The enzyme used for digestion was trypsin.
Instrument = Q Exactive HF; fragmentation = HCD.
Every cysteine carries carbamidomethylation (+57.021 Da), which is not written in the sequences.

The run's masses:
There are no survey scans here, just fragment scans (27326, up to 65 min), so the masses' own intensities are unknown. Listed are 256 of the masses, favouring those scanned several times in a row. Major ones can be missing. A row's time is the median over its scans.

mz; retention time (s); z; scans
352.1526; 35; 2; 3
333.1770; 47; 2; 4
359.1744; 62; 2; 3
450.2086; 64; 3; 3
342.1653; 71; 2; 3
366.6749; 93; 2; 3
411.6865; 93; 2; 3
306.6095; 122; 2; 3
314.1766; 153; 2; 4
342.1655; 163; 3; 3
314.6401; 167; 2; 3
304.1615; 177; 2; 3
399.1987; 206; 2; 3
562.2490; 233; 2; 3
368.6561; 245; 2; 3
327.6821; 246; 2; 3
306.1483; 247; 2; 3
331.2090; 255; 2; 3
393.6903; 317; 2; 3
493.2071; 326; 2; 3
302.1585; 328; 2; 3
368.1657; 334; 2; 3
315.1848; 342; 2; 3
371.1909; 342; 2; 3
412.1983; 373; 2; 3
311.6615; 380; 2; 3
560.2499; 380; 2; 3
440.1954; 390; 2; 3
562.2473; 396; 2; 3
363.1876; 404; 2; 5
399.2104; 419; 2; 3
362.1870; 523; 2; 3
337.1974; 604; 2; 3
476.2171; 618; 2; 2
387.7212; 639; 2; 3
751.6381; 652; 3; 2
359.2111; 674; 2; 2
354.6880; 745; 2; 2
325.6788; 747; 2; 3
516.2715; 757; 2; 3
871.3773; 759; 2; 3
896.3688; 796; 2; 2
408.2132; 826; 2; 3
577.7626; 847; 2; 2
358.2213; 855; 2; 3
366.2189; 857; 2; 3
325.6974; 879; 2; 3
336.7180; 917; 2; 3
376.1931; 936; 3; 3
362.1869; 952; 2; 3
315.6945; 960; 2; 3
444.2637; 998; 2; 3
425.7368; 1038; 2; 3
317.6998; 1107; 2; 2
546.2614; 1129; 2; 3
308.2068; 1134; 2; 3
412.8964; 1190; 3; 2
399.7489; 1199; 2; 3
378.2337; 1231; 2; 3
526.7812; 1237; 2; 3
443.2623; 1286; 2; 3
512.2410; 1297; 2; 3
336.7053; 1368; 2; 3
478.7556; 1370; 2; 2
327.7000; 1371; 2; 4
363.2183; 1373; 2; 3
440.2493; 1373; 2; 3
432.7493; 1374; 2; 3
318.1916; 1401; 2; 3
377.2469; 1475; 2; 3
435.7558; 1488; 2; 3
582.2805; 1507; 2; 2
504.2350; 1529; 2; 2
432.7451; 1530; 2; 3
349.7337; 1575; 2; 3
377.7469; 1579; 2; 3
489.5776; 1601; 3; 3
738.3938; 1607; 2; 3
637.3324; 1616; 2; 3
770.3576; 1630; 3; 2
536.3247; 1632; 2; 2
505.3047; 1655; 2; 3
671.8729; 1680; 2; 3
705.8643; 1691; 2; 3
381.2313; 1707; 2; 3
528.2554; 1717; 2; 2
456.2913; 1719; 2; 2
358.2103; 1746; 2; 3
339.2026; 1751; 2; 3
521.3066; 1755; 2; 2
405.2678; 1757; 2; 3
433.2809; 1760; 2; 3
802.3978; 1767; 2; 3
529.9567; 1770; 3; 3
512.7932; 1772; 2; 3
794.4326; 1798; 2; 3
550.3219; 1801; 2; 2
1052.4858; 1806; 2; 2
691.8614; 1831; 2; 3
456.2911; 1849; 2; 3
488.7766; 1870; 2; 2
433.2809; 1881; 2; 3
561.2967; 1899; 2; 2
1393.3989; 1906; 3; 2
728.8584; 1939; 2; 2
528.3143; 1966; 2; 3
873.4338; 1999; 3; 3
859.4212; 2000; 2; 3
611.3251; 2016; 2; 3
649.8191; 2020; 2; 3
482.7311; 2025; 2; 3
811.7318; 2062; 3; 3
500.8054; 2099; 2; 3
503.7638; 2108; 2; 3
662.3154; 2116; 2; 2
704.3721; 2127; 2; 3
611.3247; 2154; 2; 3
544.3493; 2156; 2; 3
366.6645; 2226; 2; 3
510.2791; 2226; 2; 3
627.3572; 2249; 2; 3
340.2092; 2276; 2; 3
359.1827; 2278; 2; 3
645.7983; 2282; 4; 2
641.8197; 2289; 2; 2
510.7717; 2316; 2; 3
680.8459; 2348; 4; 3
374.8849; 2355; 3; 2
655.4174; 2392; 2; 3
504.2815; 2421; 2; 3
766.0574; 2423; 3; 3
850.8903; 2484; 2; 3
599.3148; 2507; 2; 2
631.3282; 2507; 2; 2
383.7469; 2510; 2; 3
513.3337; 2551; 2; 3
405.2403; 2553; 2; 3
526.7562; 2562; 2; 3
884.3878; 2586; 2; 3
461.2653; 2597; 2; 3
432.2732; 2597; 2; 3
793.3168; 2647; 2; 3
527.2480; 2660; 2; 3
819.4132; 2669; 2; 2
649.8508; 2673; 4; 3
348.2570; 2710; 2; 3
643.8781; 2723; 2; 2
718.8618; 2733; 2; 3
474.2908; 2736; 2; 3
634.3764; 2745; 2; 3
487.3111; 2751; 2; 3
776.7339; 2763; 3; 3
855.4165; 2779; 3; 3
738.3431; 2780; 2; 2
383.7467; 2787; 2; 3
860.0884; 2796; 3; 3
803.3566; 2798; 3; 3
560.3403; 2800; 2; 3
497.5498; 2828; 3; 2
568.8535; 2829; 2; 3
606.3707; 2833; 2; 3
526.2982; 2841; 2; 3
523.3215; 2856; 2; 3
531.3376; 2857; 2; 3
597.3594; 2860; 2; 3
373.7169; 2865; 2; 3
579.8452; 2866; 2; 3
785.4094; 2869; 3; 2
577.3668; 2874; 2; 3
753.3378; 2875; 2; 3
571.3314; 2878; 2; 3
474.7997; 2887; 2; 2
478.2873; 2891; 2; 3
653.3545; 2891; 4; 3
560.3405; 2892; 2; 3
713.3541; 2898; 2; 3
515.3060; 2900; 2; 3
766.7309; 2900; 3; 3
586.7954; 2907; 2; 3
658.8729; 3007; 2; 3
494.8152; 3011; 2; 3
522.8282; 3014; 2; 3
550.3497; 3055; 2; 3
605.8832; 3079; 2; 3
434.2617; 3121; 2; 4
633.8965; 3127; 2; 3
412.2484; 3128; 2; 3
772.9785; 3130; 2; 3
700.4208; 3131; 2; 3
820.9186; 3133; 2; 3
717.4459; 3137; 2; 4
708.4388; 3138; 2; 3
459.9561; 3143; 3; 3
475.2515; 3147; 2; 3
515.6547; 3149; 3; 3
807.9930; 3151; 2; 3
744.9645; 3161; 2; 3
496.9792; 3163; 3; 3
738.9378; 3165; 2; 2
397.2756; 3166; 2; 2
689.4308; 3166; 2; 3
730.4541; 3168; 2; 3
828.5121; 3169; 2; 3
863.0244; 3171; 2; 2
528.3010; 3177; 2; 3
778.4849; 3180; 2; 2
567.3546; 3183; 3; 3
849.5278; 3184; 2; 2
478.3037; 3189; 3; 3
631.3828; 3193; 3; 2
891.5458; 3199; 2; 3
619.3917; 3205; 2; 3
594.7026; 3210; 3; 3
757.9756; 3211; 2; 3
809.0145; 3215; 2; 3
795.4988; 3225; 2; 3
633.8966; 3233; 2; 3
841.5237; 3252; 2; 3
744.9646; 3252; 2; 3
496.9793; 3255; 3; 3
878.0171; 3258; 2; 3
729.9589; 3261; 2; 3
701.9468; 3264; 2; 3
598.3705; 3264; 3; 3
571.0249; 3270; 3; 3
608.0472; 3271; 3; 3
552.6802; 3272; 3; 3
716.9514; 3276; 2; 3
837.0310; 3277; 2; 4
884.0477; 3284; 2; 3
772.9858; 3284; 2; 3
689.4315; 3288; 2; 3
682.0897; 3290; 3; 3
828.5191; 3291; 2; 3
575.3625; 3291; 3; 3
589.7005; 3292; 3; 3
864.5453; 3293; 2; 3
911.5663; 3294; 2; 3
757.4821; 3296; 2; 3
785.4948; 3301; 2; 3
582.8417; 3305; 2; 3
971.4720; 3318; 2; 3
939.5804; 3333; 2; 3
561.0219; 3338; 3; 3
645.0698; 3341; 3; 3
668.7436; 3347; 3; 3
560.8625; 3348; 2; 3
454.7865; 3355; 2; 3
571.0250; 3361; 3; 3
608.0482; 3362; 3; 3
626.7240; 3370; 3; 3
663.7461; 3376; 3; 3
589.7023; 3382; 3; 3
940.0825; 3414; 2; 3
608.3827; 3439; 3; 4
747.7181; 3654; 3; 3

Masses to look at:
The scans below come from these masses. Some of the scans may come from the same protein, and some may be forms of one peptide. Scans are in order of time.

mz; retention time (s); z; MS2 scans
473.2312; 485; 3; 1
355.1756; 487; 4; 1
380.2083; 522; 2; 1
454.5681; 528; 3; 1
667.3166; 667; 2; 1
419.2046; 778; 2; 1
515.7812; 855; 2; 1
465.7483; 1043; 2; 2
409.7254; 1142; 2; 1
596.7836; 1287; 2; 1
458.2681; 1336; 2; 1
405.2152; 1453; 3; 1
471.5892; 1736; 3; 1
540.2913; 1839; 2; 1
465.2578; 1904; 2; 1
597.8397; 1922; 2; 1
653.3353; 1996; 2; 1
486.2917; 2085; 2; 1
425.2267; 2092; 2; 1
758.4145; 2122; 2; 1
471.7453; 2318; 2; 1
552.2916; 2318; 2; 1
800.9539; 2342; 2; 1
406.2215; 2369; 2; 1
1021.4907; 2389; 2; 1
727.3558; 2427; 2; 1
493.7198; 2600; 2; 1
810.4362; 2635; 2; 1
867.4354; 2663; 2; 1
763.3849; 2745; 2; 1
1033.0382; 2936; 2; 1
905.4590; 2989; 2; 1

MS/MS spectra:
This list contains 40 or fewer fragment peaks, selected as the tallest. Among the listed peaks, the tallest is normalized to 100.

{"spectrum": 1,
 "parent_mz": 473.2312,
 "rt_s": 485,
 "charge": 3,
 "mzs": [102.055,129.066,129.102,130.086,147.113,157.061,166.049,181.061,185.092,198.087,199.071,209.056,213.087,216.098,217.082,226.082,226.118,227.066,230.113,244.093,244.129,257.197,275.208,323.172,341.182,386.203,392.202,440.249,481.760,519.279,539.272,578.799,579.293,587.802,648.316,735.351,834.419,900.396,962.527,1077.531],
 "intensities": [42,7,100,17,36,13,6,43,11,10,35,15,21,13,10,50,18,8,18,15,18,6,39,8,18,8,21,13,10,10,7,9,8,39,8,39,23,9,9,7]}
Peptide matches:
  ENPDKVSEEDKK - 99%
Peaks accounted for:
  102.055 a1
  129.102 y1-H2O
  130.086 y1-NH3
  147.113 y1
  185.092 internal PD-CO
  199.071 internal SE-H2O
  213.087 internal PD
  216.098 a2
  217.082 internal SE
  226.082 b2-H2O
  227.066 b2-NH3
  244.093 b2
  244.129 internal DK
  257.197 y2-H2O
  275.208 y2
  341.182 internal PDK
  392.202 y10(3+)
  440.249 internal PDKV
  481.760 y8(2+)
  519.279 y4
  539.272 y9(2+)
  578.799 y10-H2O(2+)
  579.293 y10-NH3(2+)
  587.802 y10(2+)
  648.316 y5
  735.351 y6
  834.419 y7
  962.527 y8
  1077.531 y9

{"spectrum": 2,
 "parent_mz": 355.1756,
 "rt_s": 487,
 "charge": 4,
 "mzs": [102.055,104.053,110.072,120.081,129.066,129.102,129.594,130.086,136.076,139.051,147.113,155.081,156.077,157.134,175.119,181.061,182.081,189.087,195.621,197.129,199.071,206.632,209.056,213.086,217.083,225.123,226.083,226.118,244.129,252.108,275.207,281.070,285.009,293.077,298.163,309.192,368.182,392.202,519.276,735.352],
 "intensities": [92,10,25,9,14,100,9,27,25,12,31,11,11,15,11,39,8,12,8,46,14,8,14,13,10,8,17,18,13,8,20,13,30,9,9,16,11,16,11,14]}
The same neutral mass as scan 1, in a different charge state and at about the same time. Shared peaks include scan 1's y1, y2, y4, y6 and y10(3+).
Peptide matches:
  ENPDKVSEEDKK - 99%
Peaks accounted for:
  102.055 a1
  129.102 y1-H2O
  129.594 y2-NH3(2+)
  130.086 y1-NH3
  147.113 y1
  195.621 y3(2+)
  226.083 b2-H2O
  275.207 y2
  368.182 y6(2+)
  392.202 y10(3+)
  519.276 y4
  735.352 y6

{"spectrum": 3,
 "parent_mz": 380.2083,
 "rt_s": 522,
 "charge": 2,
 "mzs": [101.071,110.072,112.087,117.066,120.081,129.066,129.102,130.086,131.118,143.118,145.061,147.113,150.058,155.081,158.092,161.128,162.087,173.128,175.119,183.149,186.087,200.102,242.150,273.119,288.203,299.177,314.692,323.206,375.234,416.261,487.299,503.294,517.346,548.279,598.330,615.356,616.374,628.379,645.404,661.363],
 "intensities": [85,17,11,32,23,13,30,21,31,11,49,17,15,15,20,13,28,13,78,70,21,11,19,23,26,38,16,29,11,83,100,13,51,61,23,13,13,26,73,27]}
Peptide matches:
  SGQAGAIR - 99%
Peaks accounted for:
  101.071 Q immonium
  112.087 R-NH3 immonium
  117.066 a2
  145.061 b2
  158.092 y1-NH3
  175.119 y1
  200.102 internal AGA
  242.150 internal GAI
  273.119 b3
  288.203 y2
  416.261 y4
  487.299 y5
  598.330 y6-NH3
  615.356 y6

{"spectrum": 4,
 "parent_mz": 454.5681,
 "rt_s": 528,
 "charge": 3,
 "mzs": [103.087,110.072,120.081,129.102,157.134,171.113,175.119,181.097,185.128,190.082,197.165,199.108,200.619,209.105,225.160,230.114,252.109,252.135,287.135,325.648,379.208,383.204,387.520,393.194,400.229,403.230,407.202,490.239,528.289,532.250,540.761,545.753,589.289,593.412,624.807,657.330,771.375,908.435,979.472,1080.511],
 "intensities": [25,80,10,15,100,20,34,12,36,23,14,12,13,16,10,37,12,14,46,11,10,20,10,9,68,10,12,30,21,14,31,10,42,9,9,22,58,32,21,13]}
Peptide matches:
  IAPTAHNEQPQR - 99%
Peaks accounted for:
  110.072 H immonium
  157.134 a2
  171.113 internal PT-CO
  175.119 y1
  181.097 internal PT-H2O
  185.128 b2
  199.108 internal PT
  200.619 y3(2+)
  209.105 internal AH
  252.109 internal HN
  383.204 y3-NH3
  393.194 y10(3+)
  400.229 y3
  407.202 internal PTAH
  490.239 y8(2+)
  528.289 y4
  532.250 y9-NH3(2+)
  540.761 y9(2+)
  589.289 y10(2+)
  624.807 y11(2+)
  657.330 y5
  771.375 y6
  908.435 y7
  979.472 y8
  1080.511 y9

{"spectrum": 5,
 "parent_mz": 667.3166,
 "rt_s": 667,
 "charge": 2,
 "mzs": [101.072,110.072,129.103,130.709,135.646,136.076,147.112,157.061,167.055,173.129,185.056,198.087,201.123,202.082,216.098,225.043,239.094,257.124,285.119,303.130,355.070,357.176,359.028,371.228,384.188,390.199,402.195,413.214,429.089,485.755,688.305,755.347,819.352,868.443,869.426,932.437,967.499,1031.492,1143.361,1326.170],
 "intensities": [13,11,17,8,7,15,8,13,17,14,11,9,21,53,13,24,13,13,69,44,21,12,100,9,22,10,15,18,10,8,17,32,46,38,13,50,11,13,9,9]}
Peptide matches:
  SNTVIMM(+15.99)QHEK - 98%
Peaks accounted for:
  101.072 Q immonium
  110.072 H immonium
  129.103 y1-H2O
  147.112 y1
  173.129 internal TV-CO
  185.056 b2-NH3
  198.087 internal NT-H2O
  201.123 internal TV
  202.082 b2
  216.098 internal NT
  285.119 b3-H2O
  303.130 b3
  384.188 b4-H2O
  402.195 b4
  413.214 y3
  688.305 y5
  755.347 y6-CH4SO
  819.352 y6
  932.437 y7
  967.499 y8-CH4SO
  1031.492 y8

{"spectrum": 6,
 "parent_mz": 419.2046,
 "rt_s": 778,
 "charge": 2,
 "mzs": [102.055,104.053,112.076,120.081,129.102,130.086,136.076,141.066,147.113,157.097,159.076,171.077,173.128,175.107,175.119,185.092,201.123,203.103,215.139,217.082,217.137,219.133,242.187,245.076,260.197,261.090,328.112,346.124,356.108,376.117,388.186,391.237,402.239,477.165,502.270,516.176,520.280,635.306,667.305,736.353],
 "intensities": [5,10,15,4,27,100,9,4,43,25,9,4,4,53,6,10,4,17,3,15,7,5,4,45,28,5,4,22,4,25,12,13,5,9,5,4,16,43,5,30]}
Peptide matches:
  TTDEMIK - 99%
Peaks accounted for:
  102.055 E immonium
  104.053 M immonium
  129.102 y1-H2O
  130.086 y1-NH3
  147.113 y1
  175.107 a2
  185.092 b2-H2O
  203.103 b2
  217.082 internal TD
  242.187 y2-H2O
  245.076 internal DE
  260.197 y2
  261.090 internal EM
  328.112 internal TDE-H2O
  346.124 internal TDE
  376.117 internal DEM
  391.237 y3
  477.165 internal TDEM
  502.270 y4-H2O
  520.280 y4
  635.306 y5
  736.353 y6

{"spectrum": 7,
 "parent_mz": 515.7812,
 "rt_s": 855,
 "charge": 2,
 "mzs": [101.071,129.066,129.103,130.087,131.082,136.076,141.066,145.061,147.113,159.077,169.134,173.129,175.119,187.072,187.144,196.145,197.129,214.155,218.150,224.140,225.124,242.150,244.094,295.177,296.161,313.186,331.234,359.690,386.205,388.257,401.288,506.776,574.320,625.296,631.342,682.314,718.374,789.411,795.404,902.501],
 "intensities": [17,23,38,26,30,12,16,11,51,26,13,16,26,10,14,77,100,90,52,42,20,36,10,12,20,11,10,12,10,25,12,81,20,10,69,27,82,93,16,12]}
Peptide matches:
  QLASGGEGLAK - 99%
Peaks accounted for:
  101.071 a1
  129.103 y1-H2O
  130.087 y1-NH3
  131.082 internal AS-CO
  141.066 internal AS-H2O
  145.061 internal SG
  147.113 y1
  159.077 internal AS
  187.072 internal GE
  214.155 a2
  218.150 y2
  224.140 b2-H2O
  225.124 b2-NH3
  242.150 b2
  244.094 internal GGE
  295.177 b3-H2O
  296.161 b3-NH3
  313.186 b3
  331.234 y3
  359.690 y8(2+)
  386.205 y9-H2O(2+)
  388.257 y4
  506.776 p-H2O(2+)
  574.320 y6
  625.296 b7-H2O
  631.342 y7
  682.314 b8-H2O
  718.374 y8
  789.411 y9
  795.404 b9-H2O
  902.501 y10

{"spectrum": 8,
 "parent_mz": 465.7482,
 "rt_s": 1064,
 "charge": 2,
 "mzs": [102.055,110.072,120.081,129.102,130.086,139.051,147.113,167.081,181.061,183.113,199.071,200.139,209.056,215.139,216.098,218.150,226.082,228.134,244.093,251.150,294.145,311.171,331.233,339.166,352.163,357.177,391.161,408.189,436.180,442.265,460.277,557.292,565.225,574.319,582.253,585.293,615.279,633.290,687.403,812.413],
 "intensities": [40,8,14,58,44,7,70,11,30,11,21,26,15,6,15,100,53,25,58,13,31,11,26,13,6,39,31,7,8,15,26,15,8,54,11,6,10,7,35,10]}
Peptide matches:
  ENLNEIAK - 99%
Peaks accounted for:
  102.055 a1
  129.102 y1-H2O
  130.086 y1-NH3
  147.113 y1
  200.139 y2-H2O
  216.098 a2
  218.150 y2
  226.082 b2-H2O
  228.134 internal NL
  244.093 b2
  331.233 y3
  339.166 b3-H2O
  357.177 b3
  442.265 y4-H2O
  460.277 y4
  557.292 y5-NH3
  574.319 y5
  582.253 b5-H2O
  687.403 y6

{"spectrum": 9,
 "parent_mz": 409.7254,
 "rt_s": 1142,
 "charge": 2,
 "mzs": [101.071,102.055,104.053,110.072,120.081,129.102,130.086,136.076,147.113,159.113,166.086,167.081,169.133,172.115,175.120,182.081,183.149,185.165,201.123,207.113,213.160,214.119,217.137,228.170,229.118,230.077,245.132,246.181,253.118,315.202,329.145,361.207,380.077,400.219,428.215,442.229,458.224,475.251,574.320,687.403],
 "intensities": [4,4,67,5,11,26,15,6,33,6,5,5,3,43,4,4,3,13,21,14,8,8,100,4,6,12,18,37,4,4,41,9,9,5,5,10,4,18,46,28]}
Peptide matches:
  MLVNDVK - 99%
Peaks accounted for:
  104.053 M immonium
  129.102 y1-H2O
  130.086 y1-NH3
  147.113 y1
  185.165 internal LV-CO
  213.160 internal LV
  214.119 internal VN
  217.137 a2
  228.170 y2-H2O
  230.077 internal ND
  245.132 b2
  246.181 y2
  329.145 internal VND
  361.207 y3
  428.215 internal VNDV
  442.229 internal LVND
  458.224 y4-NH3
  475.251 y4
  574.320 y5
  687.403 y6

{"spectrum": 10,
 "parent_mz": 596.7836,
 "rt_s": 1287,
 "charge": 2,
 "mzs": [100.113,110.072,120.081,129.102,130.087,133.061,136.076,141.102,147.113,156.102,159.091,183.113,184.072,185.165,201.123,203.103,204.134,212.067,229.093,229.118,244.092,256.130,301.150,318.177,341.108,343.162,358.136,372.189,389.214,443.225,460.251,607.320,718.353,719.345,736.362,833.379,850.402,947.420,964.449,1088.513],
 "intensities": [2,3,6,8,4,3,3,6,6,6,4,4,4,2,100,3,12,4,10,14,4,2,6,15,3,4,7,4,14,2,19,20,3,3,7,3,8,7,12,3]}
Peptide matches:
  DINNEFAANGK - 99%
Peaks accounted for:
  120.081 F immonium
  129.102 y1-H2O
  130.087 y1-NH3
  147.113 y1
  201.123 a2
  204.134 y2
  229.093 internal NN
  229.118 b2
  244.092 internal NE
  301.150 y3-NH3
  318.177 y3
  343.162 b3
  358.136 internal NNE
  372.189 y4-NH3
  389.214 y4
  443.225 y5-NH3
  460.251 y5
  607.320 y6
  718.353 y7-H2O
  736.362 y7
  833.379 y8-NH3
  850.402 y8
  947.420 y9-NH3
  964.449 y9

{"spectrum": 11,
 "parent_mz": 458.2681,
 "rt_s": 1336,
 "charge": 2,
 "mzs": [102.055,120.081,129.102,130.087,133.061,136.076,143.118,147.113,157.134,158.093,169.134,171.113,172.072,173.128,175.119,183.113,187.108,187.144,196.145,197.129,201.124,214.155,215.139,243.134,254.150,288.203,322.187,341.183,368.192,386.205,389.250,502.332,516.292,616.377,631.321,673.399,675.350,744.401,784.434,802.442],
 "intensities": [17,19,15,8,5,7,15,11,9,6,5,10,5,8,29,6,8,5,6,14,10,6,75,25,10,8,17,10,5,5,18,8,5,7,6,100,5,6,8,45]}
Peptide matches:
  LEGNITIR - 99%
Peaks accounted for:
  102.055 E immonium
  158.093 y1-NH3
  172.072 internal GN
  175.119 y1
  215.139 a2
  243.134 b2
  288.203 y2
  386.205 internal GNIT
  389.250 y3
  502.332 y4
  616.377 y5
  673.399 y6
  784.434 y7-H2O
  802.442 y7

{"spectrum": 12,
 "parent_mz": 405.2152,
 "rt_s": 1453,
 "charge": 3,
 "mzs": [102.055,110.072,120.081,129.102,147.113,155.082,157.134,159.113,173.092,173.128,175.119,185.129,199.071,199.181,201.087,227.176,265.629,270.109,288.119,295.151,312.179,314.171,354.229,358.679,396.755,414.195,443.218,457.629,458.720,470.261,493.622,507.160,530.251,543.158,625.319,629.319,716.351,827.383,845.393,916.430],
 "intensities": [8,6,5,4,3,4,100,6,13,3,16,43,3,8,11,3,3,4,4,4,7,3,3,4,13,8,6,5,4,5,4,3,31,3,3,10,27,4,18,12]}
Peptide matches:
  AILAESVSMHR - 99%
Peaks accounted for:
  102.055 E immonium
  110.072 H immonium
  157.134 a2
  173.092 internal AE-CO
  175.119 y1
  185.129 b2
  199.181 internal IL-CO
  201.087 internal AE
  227.176 internal IL
  265.629 y4(2+)
  270.109 internal AES-H2O
  288.119 internal AES
  295.151 y2-NH3
  312.179 y2
  314.171 internal LAE
  358.679 y6(2+)
  414.195 y7-H2O(2+)
  443.218 y3
  458.720 y8(2+)
  530.251 y4
  629.319 y5
  716.351 y6
  827.383 y7-H2O
  845.393 y7
  916.430 y8

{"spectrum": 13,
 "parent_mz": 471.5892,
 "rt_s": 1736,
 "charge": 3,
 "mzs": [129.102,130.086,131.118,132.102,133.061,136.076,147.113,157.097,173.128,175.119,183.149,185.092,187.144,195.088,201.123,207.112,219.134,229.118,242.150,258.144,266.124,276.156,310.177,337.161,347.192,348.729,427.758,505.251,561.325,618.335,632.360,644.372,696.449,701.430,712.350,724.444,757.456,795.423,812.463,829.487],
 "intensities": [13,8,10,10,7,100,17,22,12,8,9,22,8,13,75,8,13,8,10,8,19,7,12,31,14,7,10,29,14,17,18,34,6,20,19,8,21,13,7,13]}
Peptide matches:
  GHAAPAIYATLAEK - 99%
Peaks accounted for:
  129.102 y1-H2O
  130.086 y1-NH3
  136.076 Y immonium
  147.113 y1
  195.088 b2
  258.144 y2-H2O
  266.124 b3
  276.156 y2
  337.161 b4
  347.192 y3
  505.251 b6
  561.325 y5
  618.335 b7
  632.360 y6
  795.423 y7

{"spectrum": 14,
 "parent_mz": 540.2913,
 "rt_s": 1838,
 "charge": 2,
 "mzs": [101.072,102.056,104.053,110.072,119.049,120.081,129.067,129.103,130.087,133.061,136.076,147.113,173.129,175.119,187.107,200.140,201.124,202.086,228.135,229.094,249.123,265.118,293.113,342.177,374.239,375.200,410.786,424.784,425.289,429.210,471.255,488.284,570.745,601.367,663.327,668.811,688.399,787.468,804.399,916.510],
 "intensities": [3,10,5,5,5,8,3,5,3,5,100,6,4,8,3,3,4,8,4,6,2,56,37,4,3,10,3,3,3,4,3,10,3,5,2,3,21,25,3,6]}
Peptide matches:
  YEVSLNNIK - 99%
Peaks accounted for:
  102.056 E immonium
  129.103 y1-H2O
  130.087 y1-NH3
  136.076 Y immonium
  147.113 y1
  173.129 internal SL-CO
  187.107 internal VS
  200.140 internal LN-CO
  201.124 internal SL
  228.135 internal LN
  229.094 internal NN
  265.118 a2
  293.113 b2
  342.177 internal LNN
  374.239 y3
  429.210 internal SLNN
  471.255 y4-NH3
  488.284 y4
  601.367 y5
  688.399 y6
  787.468 y7
  916.510 y8

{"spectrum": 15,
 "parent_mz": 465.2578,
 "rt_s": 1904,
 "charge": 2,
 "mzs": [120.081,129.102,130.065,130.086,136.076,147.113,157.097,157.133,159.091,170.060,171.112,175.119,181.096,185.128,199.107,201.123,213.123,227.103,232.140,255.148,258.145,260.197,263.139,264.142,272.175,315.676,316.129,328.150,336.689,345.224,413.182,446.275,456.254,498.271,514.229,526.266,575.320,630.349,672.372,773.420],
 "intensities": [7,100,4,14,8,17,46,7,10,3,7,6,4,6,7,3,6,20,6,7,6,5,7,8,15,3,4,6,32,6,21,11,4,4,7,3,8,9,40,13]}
Peptide matches:
  GVTPEWIK - 99%
Peaks accounted for:
  129.102 a2
  130.086 y1-NH3
  147.113 y1
  157.097 b2
  159.091 W immonium
  171.112 internal TP-CO
  181.096 internal TP-H2O
  199.107 internal TP
  201.123 internal VT
  227.103 internal PE
  258.145 b3
  260.197 y2
  316.129 internal EW
  328.150 internal TPE
  336.689 y5(2+)
  413.182 internal PEW
  446.275 y3
  456.254 p-H2O(2+)
  514.229 internal TPEW
  526.266 internal PEWI
  575.320 y4
  672.372 y5
  773.420 y6

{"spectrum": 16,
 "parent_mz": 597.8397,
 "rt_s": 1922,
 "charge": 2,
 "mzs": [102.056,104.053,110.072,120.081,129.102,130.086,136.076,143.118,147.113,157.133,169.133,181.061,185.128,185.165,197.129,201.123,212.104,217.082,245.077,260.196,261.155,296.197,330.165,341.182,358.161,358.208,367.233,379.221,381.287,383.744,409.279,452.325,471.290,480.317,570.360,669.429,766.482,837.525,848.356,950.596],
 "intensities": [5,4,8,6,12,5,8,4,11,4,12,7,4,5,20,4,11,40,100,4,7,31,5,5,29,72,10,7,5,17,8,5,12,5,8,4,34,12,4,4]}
Peptide matches:
  DEIAPVVIPNK - 99%
Peaks accounted for:
  102.056 E immonium
  129.102 y1-H2O
  130.086 y1-NH3
  147.113 y1
  157.133 internal IA-CO
  169.133 internal PV-CO
  185.128 internal IA
  197.129 internal PV
  212.104 internal PN
  217.082 a2
  245.077 b2
  261.155 y2
  296.197 internal PVV
  330.165 a3
  341.182 y3-NH3
  358.161 b3
  358.208 y3
  367.233 internal APVV
  383.744 y7(2+)
  409.279 internal PVVI
  471.290 y4
  570.360 y5
  669.429 y6
  766.482 y7
  837.525 y8
  950.596 y9

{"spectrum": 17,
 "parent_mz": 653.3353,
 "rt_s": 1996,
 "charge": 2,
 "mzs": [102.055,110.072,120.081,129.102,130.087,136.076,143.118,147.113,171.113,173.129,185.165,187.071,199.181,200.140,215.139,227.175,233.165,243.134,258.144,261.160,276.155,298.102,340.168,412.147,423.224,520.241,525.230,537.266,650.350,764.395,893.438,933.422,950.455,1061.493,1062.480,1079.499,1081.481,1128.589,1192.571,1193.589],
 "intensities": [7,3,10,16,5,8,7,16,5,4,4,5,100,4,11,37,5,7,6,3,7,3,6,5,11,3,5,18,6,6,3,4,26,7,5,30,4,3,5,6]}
Peptide matches:
  LLEGENINFEK - 99%
Peaks accounted for:
  102.055 E immonium
  120.081 F immonium
  129.102 y1-H2O
  130.087 y1-NH3
  147.113 y1
  187.071 internal EG
  199.181 a2
  215.139 internal LE-CO
  227.175 b2
  243.134 internal LE
  258.144 y2-H2O
  276.155 y2
  423.224 y3
  520.241 y4-NH3
  537.266 y4
  650.350 y5
  764.395 y6
  893.438 y7
  933.422 y8-NH3
  950.455 y8
  1061.493 y9-H2O
  1062.480 y9-NH3
  1079.499 y9

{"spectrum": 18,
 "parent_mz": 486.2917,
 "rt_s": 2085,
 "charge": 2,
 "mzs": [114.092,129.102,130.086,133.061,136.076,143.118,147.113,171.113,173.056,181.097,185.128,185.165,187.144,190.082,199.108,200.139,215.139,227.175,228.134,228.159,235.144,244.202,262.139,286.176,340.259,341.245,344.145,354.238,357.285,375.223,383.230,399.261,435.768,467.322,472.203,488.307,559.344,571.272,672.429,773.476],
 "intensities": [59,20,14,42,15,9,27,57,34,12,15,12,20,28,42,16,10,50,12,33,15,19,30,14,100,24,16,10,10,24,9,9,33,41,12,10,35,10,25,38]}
Peptide matches:
  TPTIAILDK - 99%
Peaks accounted for:
  129.102 y1-H2O
  130.086 y1-NH3
  147.113 y1
  171.113 a2
  181.097 b2-H2O
  199.108 b2
  262.139 y2
  286.176 internal TIA
  375.223 y3
  383.230 internal PTIA
  399.261 internal TIAI
  435.768 y8(2+)
  488.307 y4
  559.344 y5
  672.429 y6
  773.476 y7

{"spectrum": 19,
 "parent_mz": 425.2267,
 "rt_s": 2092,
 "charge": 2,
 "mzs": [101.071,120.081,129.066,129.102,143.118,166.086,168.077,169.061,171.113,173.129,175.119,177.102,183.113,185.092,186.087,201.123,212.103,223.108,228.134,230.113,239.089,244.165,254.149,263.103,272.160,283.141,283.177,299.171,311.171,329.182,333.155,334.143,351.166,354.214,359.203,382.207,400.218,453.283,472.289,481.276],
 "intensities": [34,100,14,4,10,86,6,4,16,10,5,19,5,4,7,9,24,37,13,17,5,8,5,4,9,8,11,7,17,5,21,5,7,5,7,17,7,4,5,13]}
Peptide matches:
  GATVAVQGF - 99%
Peaks accounted for:
  101.071 a2
  120.081 F immonium
  129.066 b2
  143.118 internal VA-CO
  166.086 y1
  171.113 internal VA
  173.129 internal TV-CO
  183.113 internal TV-H2O
  186.087 internal QG
  201.123 internal TV
  212.103 b3-H2O
  223.108 y2
  228.134 internal VQ
  230.113 b3
  254.149 internal ATV-H2O
  272.160 internal ATV
  299.171 internal AVQ
  311.171 b4-H2O
  329.182 b4
  333.155 y3-H2O
  334.143 y3-NH3
  351.166 y3
  382.207 b5-H2O
  400.218 b5
  481.276 b6-H2O

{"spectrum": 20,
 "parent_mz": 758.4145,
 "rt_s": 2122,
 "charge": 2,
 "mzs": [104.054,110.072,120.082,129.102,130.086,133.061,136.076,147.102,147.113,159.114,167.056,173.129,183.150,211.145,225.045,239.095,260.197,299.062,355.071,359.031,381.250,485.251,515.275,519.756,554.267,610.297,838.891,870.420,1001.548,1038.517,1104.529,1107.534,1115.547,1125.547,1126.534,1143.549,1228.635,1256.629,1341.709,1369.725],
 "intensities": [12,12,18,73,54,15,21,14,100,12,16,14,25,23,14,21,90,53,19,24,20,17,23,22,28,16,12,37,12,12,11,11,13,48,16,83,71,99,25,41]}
Peptide matches:
  MNIRPEEVSSIIK - 99%
Peaks accounted for:
  104.054 M immonium
  129.102 y1-H2O
  130.086 y1-NH3
  147.113 y1
  260.197 y2
  485.251 b8(2+)
  515.275 b4
  519.756 b9-H2O(2+)
  870.420 b7
  1001.548 y9
  1038.517 b9-H2O
  1115.547 a10
  1125.547 b10-H2O
  1126.534 b10-NH3
  1143.549 b10
  1228.635 a11
  1256.629 b11
  1369.725 b12

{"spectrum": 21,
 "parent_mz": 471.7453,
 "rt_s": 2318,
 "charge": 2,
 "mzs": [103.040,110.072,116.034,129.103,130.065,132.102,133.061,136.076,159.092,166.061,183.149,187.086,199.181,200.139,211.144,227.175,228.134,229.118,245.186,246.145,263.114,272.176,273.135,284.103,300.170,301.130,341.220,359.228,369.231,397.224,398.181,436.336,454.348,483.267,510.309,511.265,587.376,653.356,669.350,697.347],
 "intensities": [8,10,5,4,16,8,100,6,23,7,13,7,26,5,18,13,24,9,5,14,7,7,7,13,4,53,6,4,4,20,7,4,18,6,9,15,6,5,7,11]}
Peptide matches:
  YHPIWLN - 98%
Peaks accounted for:
  110.072 H immonium
  116.034 y1-NH3
  133.061 y1
  136.076 Y immonium
  159.092 W immonium
  183.149 internal PI-CO
  211.144 internal PI
  228.134 y2-H2O
  229.118 y2-NH3
  246.145 y2
  272.176 internal IW-CO
  273.135 a2
  300.170 internal IW
  301.130 b2
  397.224 internal PIW
  398.181 b3
  510.309 internal PIWL
  511.265 b4
  669.350 a5
  697.347 b5

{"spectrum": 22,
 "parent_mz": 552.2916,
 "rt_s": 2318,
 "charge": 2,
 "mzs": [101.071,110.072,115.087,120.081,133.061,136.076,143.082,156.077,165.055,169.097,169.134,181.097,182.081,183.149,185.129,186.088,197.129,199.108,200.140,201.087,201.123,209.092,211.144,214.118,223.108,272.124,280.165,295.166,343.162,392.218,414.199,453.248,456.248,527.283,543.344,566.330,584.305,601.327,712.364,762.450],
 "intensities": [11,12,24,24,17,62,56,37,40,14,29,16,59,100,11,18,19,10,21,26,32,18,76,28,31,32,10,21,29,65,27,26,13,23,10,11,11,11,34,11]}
Peptide matches:
  AAAEALGQPLY - 99%
Peaks accounted for:
  101.071 Q immonium
  115.087 a2
  136.076 Y immonium
  143.082 b2
  182.081 y1
  214.118 b3
  272.124 internal AAE
  295.166 y2
  343.162 b4
  392.218 y3
  414.199 b5
  527.283 b6
  584.305 b7
  712.364 b8

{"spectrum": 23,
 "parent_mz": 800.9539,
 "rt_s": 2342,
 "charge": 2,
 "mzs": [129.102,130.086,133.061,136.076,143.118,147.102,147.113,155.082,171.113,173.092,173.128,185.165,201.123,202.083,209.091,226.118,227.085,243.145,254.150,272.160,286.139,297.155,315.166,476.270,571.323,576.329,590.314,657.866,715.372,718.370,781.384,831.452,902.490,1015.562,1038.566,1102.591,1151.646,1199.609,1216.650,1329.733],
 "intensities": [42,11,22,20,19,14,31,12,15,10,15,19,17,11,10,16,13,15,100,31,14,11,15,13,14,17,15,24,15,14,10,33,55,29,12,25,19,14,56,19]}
Peptide matches:
  ATVINSLALQNSIEK - 90%
Peaks accounted for:
  129.102 y1-H2O
  130.086 y1-NH3
  147.113 y1
  155.082 b2-H2O
  173.092 b2
  173.128 internal TV-CO
  201.123 internal TV
  202.083 internal NS
  254.150 b3-H2O
  272.160 b3
  297.155 internal INS-H2O
  315.166 internal INS
  476.270 y4
  590.314 y5
  718.370 y6
  831.452 y7
  902.490 y8
  1015.562 y9
  1102.591 y10
  1199.609 y11-NH3
  1216.650 y11
  1329.733 y12

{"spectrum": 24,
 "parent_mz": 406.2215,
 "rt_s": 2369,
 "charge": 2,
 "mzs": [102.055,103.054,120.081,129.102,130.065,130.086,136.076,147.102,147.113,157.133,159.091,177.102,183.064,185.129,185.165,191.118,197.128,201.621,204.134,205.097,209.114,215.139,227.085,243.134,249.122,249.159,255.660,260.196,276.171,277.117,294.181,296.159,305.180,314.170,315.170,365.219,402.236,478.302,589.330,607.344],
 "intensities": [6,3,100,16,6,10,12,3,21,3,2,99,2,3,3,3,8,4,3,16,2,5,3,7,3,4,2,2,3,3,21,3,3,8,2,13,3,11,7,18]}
Peptide matches:
  GFELAFK - 99%
Peaks accounted for:
  102.055 E immonium
  120.081 F immonium
  129.102 y1-H2O
  130.086 y1-NH3
  147.113 y1
  157.133 internal LA-CO
  177.102 a2
  185.129 internal LA
  205.097 b2
  215.139 internal EL-CO
  243.134 internal EL
  249.122 internal FE-CO
  276.171 y2-H2O
  277.117 internal FE
  294.181 y2
  296.159 internal ELA-H2O
  314.170 internal ELA
  365.219 y3
  478.302 y4
  589.330 y5-H2O
  607.344 y5

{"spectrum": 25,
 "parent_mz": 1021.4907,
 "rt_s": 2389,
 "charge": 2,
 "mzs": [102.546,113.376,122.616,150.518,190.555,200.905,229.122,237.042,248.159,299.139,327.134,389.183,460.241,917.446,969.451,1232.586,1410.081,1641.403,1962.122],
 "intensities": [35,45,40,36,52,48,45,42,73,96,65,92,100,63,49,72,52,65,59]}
Peptide matches:
  YYTPNGISIDGTGIEPDTK via the M+1 peak - 85%
  YYTPN(+0.98)GISIDGTGIEPDTK - 5%
A deamidated peptide is hard to tell from a heavier isotope of the unmodified one.
Peaks accounted for, assuming the first:
  248.159 y2
  299.139 a2
  327.134 b2
  460.241 y4
  917.446 y9
  1232.586 y12

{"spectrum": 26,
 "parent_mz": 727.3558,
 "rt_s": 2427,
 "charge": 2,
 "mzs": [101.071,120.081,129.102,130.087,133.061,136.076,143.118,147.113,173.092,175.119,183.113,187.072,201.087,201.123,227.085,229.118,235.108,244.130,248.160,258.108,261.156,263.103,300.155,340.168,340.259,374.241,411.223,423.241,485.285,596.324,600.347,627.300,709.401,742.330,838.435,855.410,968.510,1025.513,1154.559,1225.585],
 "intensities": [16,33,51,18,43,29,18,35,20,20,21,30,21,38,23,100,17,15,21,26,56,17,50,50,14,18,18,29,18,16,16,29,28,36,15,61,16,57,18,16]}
Peptide matches:
  LDAEGILDTDYTK - 99%
Peaks accounted for:
  129.102 y1-H2O
  130.087 y1-NH3
  136.076 Y immonium
  147.113 y1
  173.092 internal AE-CO
  187.072 internal DA
  201.087 internal AE
  201.123 a2
  229.118 b2
  248.160 y2
  258.108 internal AEG
  300.155 b3
  411.223 y3
  627.300 y5
  742.330 y6
  855.410 y7
  1025.513 y9
  1154.559 y10
  1225.585 y11

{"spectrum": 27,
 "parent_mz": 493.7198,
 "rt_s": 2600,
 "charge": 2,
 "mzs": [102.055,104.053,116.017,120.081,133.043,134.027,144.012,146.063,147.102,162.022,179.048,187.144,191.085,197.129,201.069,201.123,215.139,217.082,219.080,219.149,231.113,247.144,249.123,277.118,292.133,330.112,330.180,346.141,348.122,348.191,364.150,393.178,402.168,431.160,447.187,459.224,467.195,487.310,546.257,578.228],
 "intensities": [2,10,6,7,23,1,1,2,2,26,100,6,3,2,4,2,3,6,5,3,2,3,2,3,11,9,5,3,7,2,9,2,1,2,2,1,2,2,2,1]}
Peptide matches:
  MSEFVTLC - 95%
Peaks accounted for:
  102.055 E immonium
  104.053 M immonium
  120.081 F immonium
  133.043 C(cam) immonium
  179.048 y1
  187.144 internal TL-CO
  191.085 a2
  197.129 internal TL-H2O
  201.069 b2-H2O
  201.123 internal VT
  215.139 internal TL
  217.082 internal SE
  219.080 b2
  219.149 internal FV-CO
  247.144 internal FV
  249.123 internal EF-CO
  277.118 internal EF
  292.133 y2
  330.112 b3-H2O
  330.180 internal FVT-H2O
  346.141 internal SEF-H2O
  348.122 b3
  348.191 internal FVT
  364.150 internal SEF
  393.178 y3

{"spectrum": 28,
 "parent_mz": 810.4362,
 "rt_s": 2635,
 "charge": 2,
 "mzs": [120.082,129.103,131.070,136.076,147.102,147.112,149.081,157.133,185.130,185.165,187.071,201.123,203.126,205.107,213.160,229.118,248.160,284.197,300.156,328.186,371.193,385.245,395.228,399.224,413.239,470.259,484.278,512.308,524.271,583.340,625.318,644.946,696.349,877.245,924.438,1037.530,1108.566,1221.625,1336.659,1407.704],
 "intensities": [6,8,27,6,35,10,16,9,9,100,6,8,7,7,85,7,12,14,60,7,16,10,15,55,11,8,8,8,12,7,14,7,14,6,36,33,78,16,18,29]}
Peptide matches:
  VLADIALNNATEFTK - 99%
Peaks accounted for:
  120.082 F immonium
  129.103 y1-H2O
  147.112 y1
  157.133 internal LA-CO
  185.130 internal LA
  185.165 a2
  187.071 internal AD
  201.123 internal DI-CO
  213.160 b2
  229.118 internal DI
  248.160 y2
  284.197 b3
  300.156 internal LAD
  371.193 internal ADIA
  395.228 y3
  399.224 b4
  413.239 internal LADI
  512.308 b5
  524.271 y4
  583.340 b6
  625.318 y5
  696.349 y6
  924.438 y8
  1037.530 y9
  1108.566 y10
  1221.625 y11
  1336.659 y12
  1407.704 y13

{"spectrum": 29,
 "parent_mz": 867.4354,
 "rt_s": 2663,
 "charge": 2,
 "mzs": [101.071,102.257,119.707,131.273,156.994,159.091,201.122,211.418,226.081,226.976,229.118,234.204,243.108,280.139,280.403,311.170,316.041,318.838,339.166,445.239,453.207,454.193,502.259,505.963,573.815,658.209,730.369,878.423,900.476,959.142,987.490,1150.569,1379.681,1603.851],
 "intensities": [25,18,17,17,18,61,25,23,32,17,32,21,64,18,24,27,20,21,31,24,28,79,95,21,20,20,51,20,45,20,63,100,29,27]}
Peptide matches:
  QNIDIYSGLLDGPNSK - 90%
Peaks accounted for:
  101.071 a1
  201.122 internal ID-CO
  226.081 b2-NH3
  229.118 internal ID
  243.108 b2
  339.166 b3-NH3
  445.239 y4
  453.207 b4-H2O
  454.193 b4-NH3
  502.259 y5
  730.369 y7
  900.476 y9
  1150.569 y11

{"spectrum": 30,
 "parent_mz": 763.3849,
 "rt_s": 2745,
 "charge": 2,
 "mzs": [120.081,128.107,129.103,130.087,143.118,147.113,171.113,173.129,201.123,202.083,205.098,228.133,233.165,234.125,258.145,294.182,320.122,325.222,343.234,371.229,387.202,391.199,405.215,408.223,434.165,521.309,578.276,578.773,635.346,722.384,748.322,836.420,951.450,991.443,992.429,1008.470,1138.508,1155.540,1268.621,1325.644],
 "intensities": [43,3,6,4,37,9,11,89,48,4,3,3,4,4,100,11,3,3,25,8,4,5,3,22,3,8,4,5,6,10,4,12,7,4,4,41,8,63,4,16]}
Peptide matches:
  SIGIFGDNSNINFK - 99%
Peaks accounted for:
  120.081 F immonium
  129.103 y1-H2O
  130.087 y1-NH3
  143.118 internal IG-CO
  147.113 y1
  171.113 internal IG
  173.129 a2
  201.123 b2
  202.083 internal NS
  205.098 internal FG
  228.133 internal NI
  258.145 b3
  294.182 y2
  320.122 internal FGD
  343.234 a4
  371.229 b4
  391.199 y3-NH3
  408.223 y3
  434.165 internal FGDN
  521.309 y4
  578.276 y10(2+)
  578.773 y10(2+)+i
  635.346 y5
  722.384 y6
  836.420 y7
  951.450 y8
  991.443 y9-NH3
  1008.470 y9
  1138.508 y10-NH3
  1155.540 y10
  1268.621 y11
  1325.644 y12

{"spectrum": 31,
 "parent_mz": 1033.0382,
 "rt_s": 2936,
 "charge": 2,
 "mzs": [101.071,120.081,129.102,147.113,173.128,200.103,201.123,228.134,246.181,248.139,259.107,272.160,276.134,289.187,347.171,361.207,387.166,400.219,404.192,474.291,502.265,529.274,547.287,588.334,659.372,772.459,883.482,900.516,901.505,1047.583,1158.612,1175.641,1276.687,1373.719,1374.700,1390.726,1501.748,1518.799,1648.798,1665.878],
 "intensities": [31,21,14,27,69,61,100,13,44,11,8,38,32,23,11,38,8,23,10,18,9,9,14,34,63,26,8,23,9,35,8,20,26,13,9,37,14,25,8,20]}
Peptide matches:
  SLAQFQNTQFQIANLDVK - 99%
Peaks accounted for:
  101.071 Q immonium
  120.081 F immonium
  129.102 y1-H2O
  147.113 y1
  173.128 a2
  200.103 internal AQ
  201.123 b2
  228.134 internal NL
  246.181 y2
  248.139 internal QF-CO
  272.160 b3
  276.134 internal QF
  347.171 internal AQF
  361.207 y3
  400.219 b4
  404.192 internal QFQ
  474.291 y4
  529.274 b5-H2O
  547.287 b5
  588.334 y5
  659.372 y6
  772.459 y7
  883.482 y8-NH3
  900.516 y8
  1047.583 y9
  1158.612 y10-NH3
  1175.641 y10
  1276.687 y11
  1390.726 y12
  1518.799 y13

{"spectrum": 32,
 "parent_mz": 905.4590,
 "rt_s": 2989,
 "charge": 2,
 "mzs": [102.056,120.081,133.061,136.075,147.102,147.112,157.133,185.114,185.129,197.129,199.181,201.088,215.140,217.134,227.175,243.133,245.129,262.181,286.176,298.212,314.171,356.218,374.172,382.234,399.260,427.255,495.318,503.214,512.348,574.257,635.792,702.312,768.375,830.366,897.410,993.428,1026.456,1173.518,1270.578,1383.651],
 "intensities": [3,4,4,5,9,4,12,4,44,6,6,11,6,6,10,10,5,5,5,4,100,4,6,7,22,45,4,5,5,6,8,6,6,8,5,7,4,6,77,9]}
Peptide matches:
  LAEIIPFEEAQQYMK - 99%
Peaks accounted for:
  102.056 E immonium
  120.081 F immonium
  136.075 Y immonium
  147.112 y1
  157.133 a2
  185.129 b2
  199.181 internal II-CO
  201.088 internal AE
  215.140 internal EI-CO
  217.134 internal PF-CO
  227.175 internal II
  243.133 internal EI
  245.129 internal PF
  286.176 a3
  314.171 b3
  356.218 internal EII
  374.172 internal PFE
  399.260 a4
  427.255 b4
  503.214 internal PFEE
  635.792 y10(2+)
  702.312 internal PFEEAQ
  768.375 y6
  897.410 y7
  1026.456 y8
  1173.518 y9
  1270.578 y10
  1383.651 y11

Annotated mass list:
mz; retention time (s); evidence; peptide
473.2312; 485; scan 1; ENPDKVSEEDKK
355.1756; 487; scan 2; ENPDKVSEEDKK
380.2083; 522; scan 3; SGQAGAIR
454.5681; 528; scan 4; IAPTAHNEQPQR
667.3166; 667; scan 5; SNTVIMM(+15.99)QHEK
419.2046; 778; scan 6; TTDEMIK
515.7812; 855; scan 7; QLASGGEGLAK
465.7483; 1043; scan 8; ENLNEIAK
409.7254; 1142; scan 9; MLVNDVK
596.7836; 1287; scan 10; DINNEFAANGK
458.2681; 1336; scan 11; LEGNITIR
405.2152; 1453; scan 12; AILAESVSMHR
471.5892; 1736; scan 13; GHAAPAIYATLAEK
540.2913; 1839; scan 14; YEVSLNNIK
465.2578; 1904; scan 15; GVTPEWIK
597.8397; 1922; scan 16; DEIAPVVIPNK
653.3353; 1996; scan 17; LLEGENINFEK
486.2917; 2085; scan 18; TPTIAILDK
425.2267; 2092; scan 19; GATVAVQGF
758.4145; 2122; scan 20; MNIRPEEVSSIIK
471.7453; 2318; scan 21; YHPIWLN
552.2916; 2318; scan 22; AAAEALGQPLY
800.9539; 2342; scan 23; ATVINSLALQNSIEK
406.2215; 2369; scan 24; GFELAFK
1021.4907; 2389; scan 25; YYTPNGISIDGTGIEPDTK via the M+1 peak
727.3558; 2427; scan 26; LDAEGILDTDYTK
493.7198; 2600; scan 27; MSEFVTLC
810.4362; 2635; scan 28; VLADIALNNATEFTK
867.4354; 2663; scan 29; QNIDIYSGLLDGPNSK
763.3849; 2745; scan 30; SIGIFGDNSNINFK
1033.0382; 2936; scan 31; SLAQFQNTQFQIANLDVK
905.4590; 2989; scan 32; LAEIIPFEEAQQYMK